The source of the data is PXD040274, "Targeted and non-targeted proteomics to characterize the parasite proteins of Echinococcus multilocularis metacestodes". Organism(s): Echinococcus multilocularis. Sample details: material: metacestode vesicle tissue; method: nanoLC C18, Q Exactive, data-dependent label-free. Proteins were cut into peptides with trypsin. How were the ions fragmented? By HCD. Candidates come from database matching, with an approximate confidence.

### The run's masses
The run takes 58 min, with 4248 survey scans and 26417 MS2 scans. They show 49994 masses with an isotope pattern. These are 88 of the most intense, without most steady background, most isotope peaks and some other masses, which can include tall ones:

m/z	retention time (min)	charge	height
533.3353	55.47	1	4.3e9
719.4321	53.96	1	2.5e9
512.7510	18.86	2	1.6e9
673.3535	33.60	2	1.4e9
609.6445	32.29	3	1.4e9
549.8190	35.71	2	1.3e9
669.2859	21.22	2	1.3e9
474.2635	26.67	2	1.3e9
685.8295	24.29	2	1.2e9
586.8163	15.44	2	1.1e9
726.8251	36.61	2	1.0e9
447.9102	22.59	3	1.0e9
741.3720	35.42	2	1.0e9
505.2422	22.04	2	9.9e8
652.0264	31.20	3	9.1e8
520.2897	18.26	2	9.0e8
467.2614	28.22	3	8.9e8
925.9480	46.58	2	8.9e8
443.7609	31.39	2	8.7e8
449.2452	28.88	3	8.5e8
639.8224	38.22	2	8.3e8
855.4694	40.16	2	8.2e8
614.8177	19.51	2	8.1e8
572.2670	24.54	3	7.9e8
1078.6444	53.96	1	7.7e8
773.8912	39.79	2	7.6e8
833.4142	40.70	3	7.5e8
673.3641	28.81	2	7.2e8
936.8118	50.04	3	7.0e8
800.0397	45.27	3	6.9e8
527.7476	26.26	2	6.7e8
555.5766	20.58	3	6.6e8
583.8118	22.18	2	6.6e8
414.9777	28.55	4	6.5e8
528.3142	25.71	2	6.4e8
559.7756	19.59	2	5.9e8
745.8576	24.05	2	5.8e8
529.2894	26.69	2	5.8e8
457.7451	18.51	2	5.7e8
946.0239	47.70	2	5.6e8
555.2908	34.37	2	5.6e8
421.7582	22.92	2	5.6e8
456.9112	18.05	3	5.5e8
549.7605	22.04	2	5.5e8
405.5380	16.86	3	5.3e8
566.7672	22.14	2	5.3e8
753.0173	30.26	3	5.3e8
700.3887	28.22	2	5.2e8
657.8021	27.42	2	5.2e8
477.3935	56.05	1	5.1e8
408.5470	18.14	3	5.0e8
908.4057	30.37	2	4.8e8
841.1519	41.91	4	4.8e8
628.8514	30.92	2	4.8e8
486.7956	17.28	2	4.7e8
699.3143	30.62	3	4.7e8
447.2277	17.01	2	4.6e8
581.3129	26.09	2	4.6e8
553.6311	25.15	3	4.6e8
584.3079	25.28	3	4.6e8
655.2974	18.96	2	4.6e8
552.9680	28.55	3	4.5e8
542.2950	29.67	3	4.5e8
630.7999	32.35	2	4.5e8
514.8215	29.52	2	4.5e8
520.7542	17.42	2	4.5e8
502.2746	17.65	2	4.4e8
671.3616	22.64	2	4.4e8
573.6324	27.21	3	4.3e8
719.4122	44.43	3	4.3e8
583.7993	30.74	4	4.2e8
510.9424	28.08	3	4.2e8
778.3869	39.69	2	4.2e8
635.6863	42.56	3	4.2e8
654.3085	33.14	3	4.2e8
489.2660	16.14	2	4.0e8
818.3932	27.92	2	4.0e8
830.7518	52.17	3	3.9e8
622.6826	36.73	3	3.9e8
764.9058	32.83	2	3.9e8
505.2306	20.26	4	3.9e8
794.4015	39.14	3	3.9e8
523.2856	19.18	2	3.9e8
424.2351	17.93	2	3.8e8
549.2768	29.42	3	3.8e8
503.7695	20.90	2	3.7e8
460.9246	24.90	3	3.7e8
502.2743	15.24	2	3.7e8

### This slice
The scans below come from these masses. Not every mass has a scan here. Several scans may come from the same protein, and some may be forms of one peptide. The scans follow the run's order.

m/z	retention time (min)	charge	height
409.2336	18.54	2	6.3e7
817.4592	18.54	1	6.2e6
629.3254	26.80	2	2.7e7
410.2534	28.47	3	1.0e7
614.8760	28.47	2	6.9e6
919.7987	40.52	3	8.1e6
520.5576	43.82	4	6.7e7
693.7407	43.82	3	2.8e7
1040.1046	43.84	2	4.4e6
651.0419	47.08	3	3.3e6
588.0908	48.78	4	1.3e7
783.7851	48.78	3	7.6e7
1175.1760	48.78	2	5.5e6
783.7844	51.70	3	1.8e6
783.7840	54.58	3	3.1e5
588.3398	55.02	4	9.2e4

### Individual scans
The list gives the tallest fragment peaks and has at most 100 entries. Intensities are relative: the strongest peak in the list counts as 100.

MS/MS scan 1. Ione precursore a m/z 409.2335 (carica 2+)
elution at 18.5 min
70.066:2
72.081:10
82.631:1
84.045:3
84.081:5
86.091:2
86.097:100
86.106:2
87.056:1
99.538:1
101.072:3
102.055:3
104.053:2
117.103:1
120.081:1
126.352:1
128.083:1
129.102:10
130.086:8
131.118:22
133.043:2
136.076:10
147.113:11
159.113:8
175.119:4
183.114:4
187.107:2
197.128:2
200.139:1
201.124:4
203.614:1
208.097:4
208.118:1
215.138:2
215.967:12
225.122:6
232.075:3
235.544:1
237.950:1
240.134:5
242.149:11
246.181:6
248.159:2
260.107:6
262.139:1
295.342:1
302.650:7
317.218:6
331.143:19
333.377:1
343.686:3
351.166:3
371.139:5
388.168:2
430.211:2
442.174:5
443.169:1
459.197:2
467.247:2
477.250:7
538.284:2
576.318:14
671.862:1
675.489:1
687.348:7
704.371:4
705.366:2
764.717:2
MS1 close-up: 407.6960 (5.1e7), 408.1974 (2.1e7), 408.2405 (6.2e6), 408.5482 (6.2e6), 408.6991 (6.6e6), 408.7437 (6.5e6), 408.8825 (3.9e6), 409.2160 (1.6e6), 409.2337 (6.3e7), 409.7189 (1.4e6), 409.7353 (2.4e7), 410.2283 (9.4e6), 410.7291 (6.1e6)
Best match: LQVC(cam)AVK (prob. 99%)
Protein: Heat shock protein 60 (EmuJ_001190900, A0A068XUP7)
Fragment annotation: 72.081 = immonium V | 84.045 = immonium Q-17 | 84.081 = immonium K-17 | 86.097 = immonium L/I | 101.072 = immonium Q | 129.102 = y1-18 | 130.086 = y1-17 | 133.043 = immonium C(cam) | 147.113 = y1 | 225.122 = b2-17 | 232.075 = int C(cam)A | 242.149 = b2 | 246.181 = y2 | 260.107 = int VC(cam) | 317.218 = y3 | 331.143 = int VC(cam)A | 430.211 = int VC(cam)AV | 477.250 = y4 | 576.318 = y5 | 687.348 = y6-17 | 704.371 = y6

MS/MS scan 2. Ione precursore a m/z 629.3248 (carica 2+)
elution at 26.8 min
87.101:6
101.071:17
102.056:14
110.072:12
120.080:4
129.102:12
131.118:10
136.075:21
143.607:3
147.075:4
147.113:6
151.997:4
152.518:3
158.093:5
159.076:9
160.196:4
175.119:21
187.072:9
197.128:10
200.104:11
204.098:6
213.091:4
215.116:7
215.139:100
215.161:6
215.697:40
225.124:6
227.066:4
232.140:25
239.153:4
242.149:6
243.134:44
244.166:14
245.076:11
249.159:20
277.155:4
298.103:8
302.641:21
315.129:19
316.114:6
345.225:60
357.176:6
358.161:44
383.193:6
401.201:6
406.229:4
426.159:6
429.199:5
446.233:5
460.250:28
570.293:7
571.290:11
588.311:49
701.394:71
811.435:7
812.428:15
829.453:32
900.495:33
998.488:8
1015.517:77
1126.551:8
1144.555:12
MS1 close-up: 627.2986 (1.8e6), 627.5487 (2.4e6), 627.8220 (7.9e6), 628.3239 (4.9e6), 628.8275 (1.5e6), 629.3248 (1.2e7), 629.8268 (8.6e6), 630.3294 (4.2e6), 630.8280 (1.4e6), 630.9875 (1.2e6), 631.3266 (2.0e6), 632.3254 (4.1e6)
Best match: LEDAQLQDLGR (prob. 99%)
Protein: Heat shock protein 60 (EmuJ_001190900, A0A068XUP7)
Fragment annotation: 101.071 = immonium Q | 102.056 = immonium E | 158.093 = y1-17 | 159.076 = int DA-28 | 175.119 = y1 | 187.072 = int DA | 200.104 = int AQ | 215.116 = y2-17 | 215.139 = a2 | 225.124 = b2-18 | 227.066 = int ED-18 | 232.140 = y2 | 242.149 = int QL | 243.134 = b2 | 245.076 = int ED | 298.103 = int EDA-18 | 315.129 = int DAQ | 316.114 = int EDA | 345.225 = y3 | 357.176 = int LQD | 358.161 = b3 | 401.201 = a4 | 406.229 = y7-18^2 | 429.199 = b4 | 460.250 = y4 | 571.290 = y5-17 | 588.311 = y5 | 701.394 = y6 | 811.435 = y7-18 | 812.428 = y7-17 | 829.453 = y7 | 900.495 = y8 | 998.488 = y9-17 | 1015.517 = y9 | 1126.551 = y10-18 | 1144.555 = y10

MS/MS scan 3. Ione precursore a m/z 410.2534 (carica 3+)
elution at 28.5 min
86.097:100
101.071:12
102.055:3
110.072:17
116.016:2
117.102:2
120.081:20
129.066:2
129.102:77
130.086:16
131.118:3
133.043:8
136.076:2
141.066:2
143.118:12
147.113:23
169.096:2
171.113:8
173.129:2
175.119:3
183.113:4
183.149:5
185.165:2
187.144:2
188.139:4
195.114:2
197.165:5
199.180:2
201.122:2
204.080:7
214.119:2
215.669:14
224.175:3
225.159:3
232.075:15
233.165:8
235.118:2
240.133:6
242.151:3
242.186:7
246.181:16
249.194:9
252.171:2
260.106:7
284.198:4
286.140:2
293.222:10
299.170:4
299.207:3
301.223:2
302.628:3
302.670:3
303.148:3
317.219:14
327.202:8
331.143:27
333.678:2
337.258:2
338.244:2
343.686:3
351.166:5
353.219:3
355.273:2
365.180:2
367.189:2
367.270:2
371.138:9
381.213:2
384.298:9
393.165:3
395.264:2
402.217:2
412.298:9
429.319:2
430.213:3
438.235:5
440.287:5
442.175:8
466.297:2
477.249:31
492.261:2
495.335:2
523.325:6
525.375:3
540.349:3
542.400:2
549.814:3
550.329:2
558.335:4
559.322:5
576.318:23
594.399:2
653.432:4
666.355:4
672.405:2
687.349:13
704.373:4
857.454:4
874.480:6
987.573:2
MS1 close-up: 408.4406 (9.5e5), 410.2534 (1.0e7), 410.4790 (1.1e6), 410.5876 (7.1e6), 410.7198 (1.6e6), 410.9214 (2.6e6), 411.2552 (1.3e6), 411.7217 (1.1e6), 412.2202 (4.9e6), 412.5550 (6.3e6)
Relative to scan 1, the neutral mass is about 411.29 Da heavier. Recurring here: scan 1's y1, y2, y3, y4, y5 and y6. Shifted by that mass: scan 1's b2 to 653.432 (b6 here).
Best match: LKLGLQVC(cam)AVK (prob. 99%)
Protein: Heat shock protein 60 (EmuJ_001190900, A0A068XUP7)
Fragment annotation: 86.097 = immonium L/I | 101.071 = immonium Q | 129.102 = y1-18 | 130.086 = y1-17 | 133.043 = immonium C(cam) | 143.118 = int LG-28 | 147.113 = y1 | 171.113 = int LG | 204.080 = int C(cam)A-28 | 224.175 = b2-18 | 225.159 = b2-17 | 232.075 = int C(cam)A | 242.151 = int LQ | 242.186 = b2 | 246.181 = y2 | 260.106 = int VC(cam) | 284.198 = int LGL | 299.170 = int GLQ | 299.207 = y3-18 | 317.219 = y3 | 331.143 = int VC(cam)A | 337.258 = b3-18 | 338.244 = b3-17 | 355.273 = b3 | 395.264 = b4-17 | 430.213 = int VC(cam)AV | 477.249 = y4 | 525.375 = b5 | 549.814 = y10-17^2 | 558.335 = y10^2 | 576.318 = y5 | 653.432 = b6 | 687.349 = y6-17 | 704.373 = y6 | 857.454 = y8-17 | 874.480 = y8 | 987.573 = y9

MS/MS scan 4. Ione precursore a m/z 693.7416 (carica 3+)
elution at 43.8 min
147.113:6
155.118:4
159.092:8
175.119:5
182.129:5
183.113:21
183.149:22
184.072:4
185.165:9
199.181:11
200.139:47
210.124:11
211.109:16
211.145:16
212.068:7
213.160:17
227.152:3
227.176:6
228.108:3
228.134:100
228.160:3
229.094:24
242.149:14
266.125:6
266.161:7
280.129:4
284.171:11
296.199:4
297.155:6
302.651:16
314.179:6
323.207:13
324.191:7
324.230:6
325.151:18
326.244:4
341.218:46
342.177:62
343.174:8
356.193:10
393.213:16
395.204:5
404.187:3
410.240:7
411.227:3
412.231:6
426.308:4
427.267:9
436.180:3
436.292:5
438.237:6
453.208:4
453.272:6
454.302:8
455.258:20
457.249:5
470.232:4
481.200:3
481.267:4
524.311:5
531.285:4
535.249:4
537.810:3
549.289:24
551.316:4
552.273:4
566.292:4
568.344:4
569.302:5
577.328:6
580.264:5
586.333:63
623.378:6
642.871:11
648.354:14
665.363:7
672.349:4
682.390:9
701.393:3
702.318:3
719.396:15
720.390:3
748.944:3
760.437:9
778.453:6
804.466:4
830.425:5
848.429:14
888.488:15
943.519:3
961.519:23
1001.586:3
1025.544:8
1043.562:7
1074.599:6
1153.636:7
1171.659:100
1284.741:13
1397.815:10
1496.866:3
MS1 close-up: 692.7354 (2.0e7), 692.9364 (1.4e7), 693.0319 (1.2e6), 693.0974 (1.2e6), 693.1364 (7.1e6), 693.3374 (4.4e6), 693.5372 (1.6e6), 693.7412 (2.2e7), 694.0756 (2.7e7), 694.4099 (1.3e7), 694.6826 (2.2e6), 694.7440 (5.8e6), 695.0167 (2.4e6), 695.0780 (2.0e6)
Best match: INNIQVIIPILEAVHQHK (prob. 99%)
Protein: Heat shock protein 60 (EmuJ_001190900, A0A068XUP7)
Fragment annotation: 147.113 = y1 | 183.149 = int IP-28 | 185.165 = int VI-28 | 199.181 = int II-28 | 200.139 = a2 | 210.124 = b2-18 | 211.109 = b2-17 | 211.145 = int IP | 213.160 = int VI | 227.176 = int II | 228.134 = b2 | 229.094 = int NN | 242.149 = int IQ | 266.125 = int HQ | 266.161 = y2-18 | 284.171 = y2 | 314.179 = a3 | 324.230 = int IIP | 325.151 = b3-17 | 326.244 = int VII | 341.218 = int IQV | 342.177 = b3 | 356.193 = int NIQ | 395.204 = y3-17 | 412.231 = y3 | 427.267 = a4 | 438.237 = b4-17 | 453.272 = int PILE | 454.302 = int IQVI | 455.258 = b4 | 470.232 = int NNIQ | 481.267 = y8^2 | 524.311 = int PILEA | 537.810 = y9^2 | 549.289 = y4 | 566.292 = b5-17 | 577.328 = y10-18^2 | 586.333 = y10^2 | 623.378 = int PILEAV | 642.871 = y11^2 | 648.354 = y5 | 665.363 = b6-17 | 682.390 = b6 | 719.396 = y6 | 748.944 = y13^2 | 778.453 = b7-17 | 804.466 = y14-17^2 | 830.425 = y7-18 | 848.429 = y7 | 943.519 = y8-18 | 961.519 = y8 | 1074.599 = y9 | 1153.636 = y10-18 | 1171.659 = y10 | 1284.741 = y11 | 1397.815 = y12 | 1496.866 = y13

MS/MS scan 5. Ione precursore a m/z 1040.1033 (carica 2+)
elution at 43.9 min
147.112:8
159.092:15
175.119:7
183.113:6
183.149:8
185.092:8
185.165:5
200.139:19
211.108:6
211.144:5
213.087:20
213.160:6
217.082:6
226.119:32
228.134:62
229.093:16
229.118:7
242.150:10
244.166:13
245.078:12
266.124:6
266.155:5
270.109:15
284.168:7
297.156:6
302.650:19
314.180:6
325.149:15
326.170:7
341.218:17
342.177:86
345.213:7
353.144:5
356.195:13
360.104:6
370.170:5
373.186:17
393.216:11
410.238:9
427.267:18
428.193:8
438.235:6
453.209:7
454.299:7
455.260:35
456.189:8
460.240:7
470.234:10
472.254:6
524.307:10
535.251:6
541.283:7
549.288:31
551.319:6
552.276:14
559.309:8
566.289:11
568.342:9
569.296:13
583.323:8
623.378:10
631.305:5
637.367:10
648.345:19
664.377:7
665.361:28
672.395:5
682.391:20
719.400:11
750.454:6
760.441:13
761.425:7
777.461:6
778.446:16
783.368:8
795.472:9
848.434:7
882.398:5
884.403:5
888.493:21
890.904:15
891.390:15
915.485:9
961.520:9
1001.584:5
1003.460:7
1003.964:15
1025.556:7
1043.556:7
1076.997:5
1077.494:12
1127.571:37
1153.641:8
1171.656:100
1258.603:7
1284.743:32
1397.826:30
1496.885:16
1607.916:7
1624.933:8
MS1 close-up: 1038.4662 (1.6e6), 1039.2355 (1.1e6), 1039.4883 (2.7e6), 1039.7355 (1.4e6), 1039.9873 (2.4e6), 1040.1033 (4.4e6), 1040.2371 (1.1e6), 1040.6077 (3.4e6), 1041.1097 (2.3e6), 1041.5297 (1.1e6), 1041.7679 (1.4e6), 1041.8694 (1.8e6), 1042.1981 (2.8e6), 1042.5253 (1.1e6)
Same neutral mass as scan 4, at another charge and at about the same time. Recurring here: that scan's y4, y6, y7, y8, y10, y11, y12 and y13.
Best match: INNIQVIIPILEAVHQHK (prob. 99%)
Protein: Heat shock protein 60 (EmuJ_001190900, A0A068XUP7)
Fragment annotation: 147.112 = y1 | 183.149 = int IP-28 | 185.165 = int VI-28 | 200.139 = a2 | 211.108 = b2-17 | 211.144 = int IP | 213.160 = int VI | 228.134 = b2 | 229.093 = int NN | 242.150 = int IQ | 266.124 = int HQ | 284.168 = y2 | 314.180 = a3 | 325.149 = b3-17 | 341.218 = int IQV | 342.177 = b3 | 356.195 = int NIQ | 427.267 = a4 | 438.235 = b4-17 | 454.299 = int IQVI | 455.260 = b4 | 470.234 = int NNIQ | 524.307 = int PILEA | 549.288 = y4 | 566.289 = b5-17 | 583.323 = b5 | 623.378 = int PILEAV | 664.377 = b6-18 | 665.361 = b6-17 | 682.391 = b6 | 719.400 = y6 | 777.461 = b7-18 | 778.446 = b7-17 | 795.472 = b7 | 848.434 = y7 | 961.520 = y8 | 1153.641 = y10-18 | 1171.656 = y10 | 1284.743 = y11 | 1397.826 = y12 | 1496.885 = y13 | 1607.916 = y14-17 | 1624.933 = y14

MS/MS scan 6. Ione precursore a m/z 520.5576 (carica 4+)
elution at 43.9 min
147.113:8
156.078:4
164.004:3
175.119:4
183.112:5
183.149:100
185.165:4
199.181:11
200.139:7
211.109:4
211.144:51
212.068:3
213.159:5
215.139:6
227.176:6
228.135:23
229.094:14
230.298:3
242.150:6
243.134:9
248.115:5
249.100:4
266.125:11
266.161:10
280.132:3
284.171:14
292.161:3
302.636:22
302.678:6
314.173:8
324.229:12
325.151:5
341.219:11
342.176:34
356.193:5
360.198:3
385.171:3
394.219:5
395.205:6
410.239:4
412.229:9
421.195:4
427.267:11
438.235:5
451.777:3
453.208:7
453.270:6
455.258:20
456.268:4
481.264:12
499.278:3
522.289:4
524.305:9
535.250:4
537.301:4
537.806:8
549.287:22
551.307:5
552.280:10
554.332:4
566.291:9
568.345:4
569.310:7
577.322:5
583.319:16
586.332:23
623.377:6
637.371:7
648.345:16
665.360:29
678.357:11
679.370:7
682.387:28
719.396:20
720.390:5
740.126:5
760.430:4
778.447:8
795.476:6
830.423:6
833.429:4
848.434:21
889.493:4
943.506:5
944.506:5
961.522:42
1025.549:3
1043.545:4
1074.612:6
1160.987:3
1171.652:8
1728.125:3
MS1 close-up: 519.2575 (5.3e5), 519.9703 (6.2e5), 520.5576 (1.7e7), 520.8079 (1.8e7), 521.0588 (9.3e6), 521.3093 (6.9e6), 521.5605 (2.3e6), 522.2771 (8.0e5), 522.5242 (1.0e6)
The same neutral mass as scan 4, at another charge and at about the same time. The peaks in common include scan 4's y6, y7, y8, y8^2, y9, y9^2, y10 and y10^2.
Best match: INNIQVIIPILEAVHQHK (prob. 99%)
Protein: Heat shock protein 60 (EmuJ_001190900, A0A068XUP7)
Fragment annotation: 147.113 = y1 | 183.149 = int IP-28 | 185.165 = int VI-28 | 199.181 = int II-28 | 200.139 = a2 | 211.109 = b2-17 | 211.144 = int IP | 213.159 = int VI | 215.139 = int LE-28 | 227.176 = int II | 228.135 = b2 | 229.094 = int NN | 242.150 = int IQ | 243.134 = int LE | 266.125 = int HQ | 266.161 = y2-18 | 284.171 = y2 | 314.173 = int LEA | 324.229 = int IIP | 325.151 = b3-17 | 341.219 = int IQV | 342.176 = b3 | 356.193 = int NIQ | 360.198 = y6^2 | 394.219 = y3-18 | 395.205 = y3-17 | 412.229 = y3 | 427.267 = a4 | 438.235 = b4-17 | 453.270 = int PILE | 455.258 = b4 | 481.264 = y8^2 | 524.305 = int PILEA | 537.806 = y9^2 | 549.287 = y4 | 566.291 = b5-17 | 577.322 = y10-18^2 | 583.319 = b5 | 586.332 = y10^2 | 623.377 = int PILEAV | 665.360 = b6-17 | 682.387 = b6 | 719.396 = y6 | 778.447 = b7-17 | 795.476 = b7 | 830.423 = y7-18 | 848.434 = y7 | 943.506 = y8-18 | 944.506 = y8-17 | 961.522 = y8 | 1074.612 = y9 | 1171.652 = y10

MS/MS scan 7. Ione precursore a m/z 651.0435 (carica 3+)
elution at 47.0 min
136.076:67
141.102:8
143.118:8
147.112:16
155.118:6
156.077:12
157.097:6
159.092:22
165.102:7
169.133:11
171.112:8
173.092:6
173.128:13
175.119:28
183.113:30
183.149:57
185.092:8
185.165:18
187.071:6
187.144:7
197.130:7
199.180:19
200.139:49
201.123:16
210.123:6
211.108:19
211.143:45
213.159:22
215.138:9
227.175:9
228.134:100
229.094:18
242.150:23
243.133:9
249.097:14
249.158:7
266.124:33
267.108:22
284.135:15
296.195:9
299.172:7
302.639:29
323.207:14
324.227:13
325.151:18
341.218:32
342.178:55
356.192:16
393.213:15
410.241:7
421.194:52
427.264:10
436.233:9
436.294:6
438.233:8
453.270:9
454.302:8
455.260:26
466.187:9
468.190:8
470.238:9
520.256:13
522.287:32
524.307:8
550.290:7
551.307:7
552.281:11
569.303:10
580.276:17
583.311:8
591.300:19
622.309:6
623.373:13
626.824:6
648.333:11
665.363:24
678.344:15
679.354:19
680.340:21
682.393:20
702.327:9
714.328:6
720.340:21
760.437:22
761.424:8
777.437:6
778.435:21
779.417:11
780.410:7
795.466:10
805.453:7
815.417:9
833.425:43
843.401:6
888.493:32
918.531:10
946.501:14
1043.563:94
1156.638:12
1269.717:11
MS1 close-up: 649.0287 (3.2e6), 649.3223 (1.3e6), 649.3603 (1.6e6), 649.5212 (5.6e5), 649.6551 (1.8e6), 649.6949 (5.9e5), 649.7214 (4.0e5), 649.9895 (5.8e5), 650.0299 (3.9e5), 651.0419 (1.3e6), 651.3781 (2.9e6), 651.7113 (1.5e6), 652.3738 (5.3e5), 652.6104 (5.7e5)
Relative to scan 5, this peptide measures about 128.08 Da lighter. The peaks in common include scan 5's b2, b3, b4, b5, b6 and b7. Shifted by that mass: scan 5's y4 to 421.194 (y3 here), y7 to 720.340 (y6 here), y8 to 833.425 (y7 here), y10 to 1043.563 (y9 here), y11 to 1156.638 (y10 here).
Best match: INNIQVIIPILEAVHQH (prob. 99%)
Protein: Heat shock protein 60 (EmuJ_001190900, A0A068XUP7)
Fragment annotation: 143.118 = int AV-28 | 156.077 = y1 | 171.112 = int AV | 183.149 = int IP-28 | 185.165 = int VI-28 | 199.180 = int II-28 | 200.139 = a2 | 210.123 = b2-18 | 211.108 = b2-17 | 211.143 = int IP | 213.159 = int VI | 215.138 = int LE-28 | 227.175 = int II | 228.134 = b2 | 229.094 = int NN | 242.150 = int IQ | 243.133 = int LE | 266.124 = y2-18 | 267.108 = y2-17 | 284.135 = y2 | 324.227 = int IIP | 325.151 = b3-17 | 341.218 = int IQV | 342.178 = b3 | 356.192 = int NIQ | 421.194 = y3 | 427.264 = a4 | 436.233 = int AVHQ | 438.233 = b4-17 | 453.270 = int PILE | 454.302 = int IQVI | 455.260 = b4 | 470.238 = int NNIQ | 520.256 = y4 | 522.287 = y9^2 | 524.307 = int PILEA | 583.311 = b5 | 591.300 = y5 | 623.373 = int PILEAV | 665.363 = b6-17 | 682.393 = b6 | 702.327 = y6-18 | 720.340 = y6 | 778.435 = b7-17 | 795.466 = b7 | 815.417 = y7-18 | 833.425 = y7 | 946.501 = y8 | 1043.563 = y9 | 1156.638 = y10 | 1269.717 = y11

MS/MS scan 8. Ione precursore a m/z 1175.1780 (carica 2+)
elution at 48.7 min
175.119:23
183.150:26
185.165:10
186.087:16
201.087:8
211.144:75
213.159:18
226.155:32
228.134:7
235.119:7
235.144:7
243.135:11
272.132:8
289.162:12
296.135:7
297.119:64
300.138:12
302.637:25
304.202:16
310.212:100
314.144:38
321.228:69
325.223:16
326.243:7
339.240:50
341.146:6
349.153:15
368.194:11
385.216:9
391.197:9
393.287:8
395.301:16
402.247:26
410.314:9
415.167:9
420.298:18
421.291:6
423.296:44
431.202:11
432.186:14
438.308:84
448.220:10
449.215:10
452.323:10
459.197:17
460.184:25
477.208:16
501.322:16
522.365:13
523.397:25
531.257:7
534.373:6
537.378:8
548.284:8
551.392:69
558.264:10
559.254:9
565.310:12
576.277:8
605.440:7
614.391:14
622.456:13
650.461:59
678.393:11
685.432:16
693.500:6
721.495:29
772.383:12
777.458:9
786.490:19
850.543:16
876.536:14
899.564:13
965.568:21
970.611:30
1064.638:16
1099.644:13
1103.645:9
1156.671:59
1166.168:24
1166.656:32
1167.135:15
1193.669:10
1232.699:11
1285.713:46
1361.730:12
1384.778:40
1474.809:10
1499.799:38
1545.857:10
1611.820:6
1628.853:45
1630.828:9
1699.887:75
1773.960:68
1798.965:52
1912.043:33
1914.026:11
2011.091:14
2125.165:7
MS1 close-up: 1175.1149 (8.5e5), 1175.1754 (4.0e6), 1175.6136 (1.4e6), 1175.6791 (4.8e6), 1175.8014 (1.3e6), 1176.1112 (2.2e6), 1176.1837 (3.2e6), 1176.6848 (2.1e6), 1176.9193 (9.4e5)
Best match: KPLVIVAEDVEGEALTALVLNR (prob. 99%)
Protein: Heat shock protein 60 (EmuJ_001190900, A0A068XUP7)
Fragment annotation: 175.119 = y1 | 183.150 = int PL-28 | 185.165 = int LV-28 | 201.087 = int AE | 211.144 = int PL | 213.159 = int LV | 226.155 = b2 | 228.134 = int LN | 272.132 = y2-17 | 289.162 = y2 | 310.212 = int PLV | 321.228 = b3-18 | 326.243 = int LVI | 339.240 = b3 | 385.216 = y3-17 | 402.247 = y3 | 410.314 = a4 | 420.298 = b4-18 | 423.296 = int PLVI | 438.308 = b4 | 522.365 = int PLVIV | 523.397 = a5 | 534.373 = b5-17 | 551.392 = b5 | 614.391 = y5 | 650.461 = b6 | 685.432 = y6 | 693.500 = a7 | 721.495 = b7 | 786.490 = y7 | 850.543 = b8 | 899.564 = y8 | 965.568 = b9 | 970.611 = y9 | 1064.638 = b10 | 1099.644 = y10 | 1156.671 = y11 | 1166.168 = prec-18^2 | 1166.656 = prec-17^2 | 1193.669 = b11 | 1232.699 = b12-18 | 1285.713 = y12 | 1361.730 = b13-18 | 1384.778 = y13 | 1499.799 = y14 | 1545.857 = b15-18 | 1611.820 = y15-17 | 1628.853 = y15 | 1699.887 = y16 | 1798.965 = y17 | 1912.043 = y18 | 2011.091 = y19
Likely co-fragmented peptide: QGQYVPMAIEEQVVVIYAGVR, charge 2, m/z 1175.12; its peaks: 186.087 = b2 | 314.144 = b3 | 477.208 = b4 | 565.310 = y5 | 576.277 = b5 | 678.393 = y6 | 777.458 = y7 | 876.536 = y8 | 1773.960 = y16

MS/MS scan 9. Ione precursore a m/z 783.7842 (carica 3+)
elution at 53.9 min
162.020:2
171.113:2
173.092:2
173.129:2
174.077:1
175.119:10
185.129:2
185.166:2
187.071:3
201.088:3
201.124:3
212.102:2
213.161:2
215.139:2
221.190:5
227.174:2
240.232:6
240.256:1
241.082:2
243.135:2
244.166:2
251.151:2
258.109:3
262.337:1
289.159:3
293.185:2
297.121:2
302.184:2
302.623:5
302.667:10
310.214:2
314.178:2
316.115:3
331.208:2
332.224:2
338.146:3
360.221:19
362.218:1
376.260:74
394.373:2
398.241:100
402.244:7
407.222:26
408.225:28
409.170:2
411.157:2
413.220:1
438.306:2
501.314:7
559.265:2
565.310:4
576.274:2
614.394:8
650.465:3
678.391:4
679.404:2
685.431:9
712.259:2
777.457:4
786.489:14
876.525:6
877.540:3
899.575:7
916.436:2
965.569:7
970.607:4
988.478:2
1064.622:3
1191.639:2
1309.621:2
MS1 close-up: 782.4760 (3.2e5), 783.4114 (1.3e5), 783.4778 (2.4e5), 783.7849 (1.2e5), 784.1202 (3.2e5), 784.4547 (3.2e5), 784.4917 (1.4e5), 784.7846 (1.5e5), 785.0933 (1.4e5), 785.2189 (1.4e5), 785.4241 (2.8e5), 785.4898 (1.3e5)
Same neutral mass as scan 8, in a different charge state, but 5 min later. The peaks in common include scan 8's y1, y2, y3, y5, y6, y7, y8 and y9.
Best match: KPLVIVAEDVEGEALTALVLNR (prob. 99%)
Protein: Heat shock protein 60 (EmuJ_001190900, A0A068XUP7)
Fragment annotation: 175.119 = y1 | 289.159 = y2 | 402.244 = y3 | 438.306 = b4 | 501.314 = y4 | 614.394 = y5 | 650.465 = b6 | 685.431 = y6 | 786.489 = y7 | 899.575 = y8 | 965.569 = b9 | 970.607 = y9 | 1064.622 = b10

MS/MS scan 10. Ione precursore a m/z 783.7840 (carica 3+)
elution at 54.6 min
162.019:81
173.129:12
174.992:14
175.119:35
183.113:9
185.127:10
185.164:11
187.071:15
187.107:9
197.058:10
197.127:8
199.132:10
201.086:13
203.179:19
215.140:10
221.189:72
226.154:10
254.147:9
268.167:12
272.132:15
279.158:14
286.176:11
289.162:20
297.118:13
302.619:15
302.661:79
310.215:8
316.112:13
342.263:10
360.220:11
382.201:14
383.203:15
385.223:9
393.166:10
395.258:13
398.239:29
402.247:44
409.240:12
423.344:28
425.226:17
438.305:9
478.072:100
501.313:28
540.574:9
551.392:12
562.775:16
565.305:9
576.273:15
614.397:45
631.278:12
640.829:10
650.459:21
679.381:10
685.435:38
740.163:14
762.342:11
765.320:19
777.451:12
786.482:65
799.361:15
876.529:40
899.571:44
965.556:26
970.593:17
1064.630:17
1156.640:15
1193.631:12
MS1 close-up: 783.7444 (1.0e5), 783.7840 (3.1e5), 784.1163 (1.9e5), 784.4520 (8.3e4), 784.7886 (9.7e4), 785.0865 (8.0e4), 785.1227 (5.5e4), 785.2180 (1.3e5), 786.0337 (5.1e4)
The same precursor as scan 9. Shared peaks include scan 9's y2, y3, y4, y5, y6, y7, y8 and y9.
Best match: KPLVIVAEDVEGEALTALVLNR (prob. 99%)
Protein: Heat shock protein 60 (EmuJ_001190900, A0A068XUP7)
Fragment annotation: 175.119 = y1 | 226.154 = b2 | 268.167 = int ALT-18 | 272.132 = y2-17 | 286.176 = int ALT | 289.162 = y2 | 310.215 = int PLV | 316.112 = int AED | 385.223 = y3-17 | 402.247 = y3 | 438.305 = b4 | 501.313 = y4 | 551.392 = b5 | 614.397 = y5 | 650.459 = b6 | 685.435 = y6 | 786.482 = y7 | 899.571 = y8 | 965.556 = b9 | 970.593 = y9 | 1064.630 = b10

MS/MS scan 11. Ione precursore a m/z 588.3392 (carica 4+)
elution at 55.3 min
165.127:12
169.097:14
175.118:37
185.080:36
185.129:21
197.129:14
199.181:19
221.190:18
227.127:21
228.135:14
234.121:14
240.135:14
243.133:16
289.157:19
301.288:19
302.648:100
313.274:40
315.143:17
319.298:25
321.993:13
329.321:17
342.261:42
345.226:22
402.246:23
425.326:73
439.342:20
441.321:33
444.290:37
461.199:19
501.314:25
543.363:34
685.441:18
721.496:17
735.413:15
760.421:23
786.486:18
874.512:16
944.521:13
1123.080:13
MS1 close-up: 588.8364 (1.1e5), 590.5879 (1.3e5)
Best match: KPLVIVAEDVEGEALTALVLNR selected as M+1 (prob. 90%)
Protein: Heat shock protein 60 (EmuJ_001190900, A0A068XUP7)
Fragment annotation: 175.118 = y1 | 289.157 = y2 | 402.246 = y3 | 501.314 = y4 | 685.441 = y6 | 721.496 = b7 | 786.486 = y7

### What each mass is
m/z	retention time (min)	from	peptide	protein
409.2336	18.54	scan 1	LQVC(cam)AVK	Heat shock protein 60 (A0A068XUP7)
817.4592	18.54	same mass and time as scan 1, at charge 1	LQVC(cam)AVK	Heat shock protein 60 (A0A068XUP7)
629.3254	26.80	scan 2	LEDAQLQDLGR	Heat shock protein 60 (A0A068XUP7)
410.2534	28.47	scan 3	LKLGLQVC(cam)AVK	Heat shock protein 60 (A0A068XUP7)
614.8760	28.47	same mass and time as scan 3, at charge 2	LKLGLQVC(cam)AVK	Heat shock protein 60 (A0A068XUP7)
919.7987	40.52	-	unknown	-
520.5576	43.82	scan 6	INNIQVIIPILEAVHQHK	Heat shock protein 60 (A0A068XUP7)
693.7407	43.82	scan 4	INNIQVIIPILEAVHQHK	Heat shock protein 60 (A0A068XUP7)
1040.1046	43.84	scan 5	INNIQVIIPILEAVHQHK	Heat shock protein 60 (A0A068XUP7)
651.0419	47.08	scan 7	INNIQVIIPILEAVHQH	Heat shock protein 60 (A0A068XUP7)
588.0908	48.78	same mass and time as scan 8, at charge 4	KPLVIVAEDVEGEALTALVLNR	Heat shock protein 60 (A0A068XUP7)
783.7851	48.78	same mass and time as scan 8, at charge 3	KPLVIVAEDVEGEALTALVLNR	Heat shock protein 60 (A0A068XUP7)
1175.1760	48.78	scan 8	KPLVIVAEDVEGEALTALVLNR	Heat shock protein 60 (A0A068XUP7)
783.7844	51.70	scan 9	KPLVIVAEDVEGEALTALVLNR	Heat shock protein 60 (A0A068XUP7)
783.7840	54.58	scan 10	KPLVIVAEDVEGEALTALVLNR	Heat shock protein 60 (A0A068XUP7)
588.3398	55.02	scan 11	KPLVIVAEDVEGEALTALVLNR selected as M+1	Heat shock protein 60 (A0A068XUP7)

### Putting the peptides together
- Scans 1, 2, 3, 4, 5, 6, 7, 8, 9, 10 and 11: 6 peptides of Heat shock protein 60 (EmuJ_001190900, A0A068XUP7). These scans cover residues 247-297 and 330-340 of its 568 residues.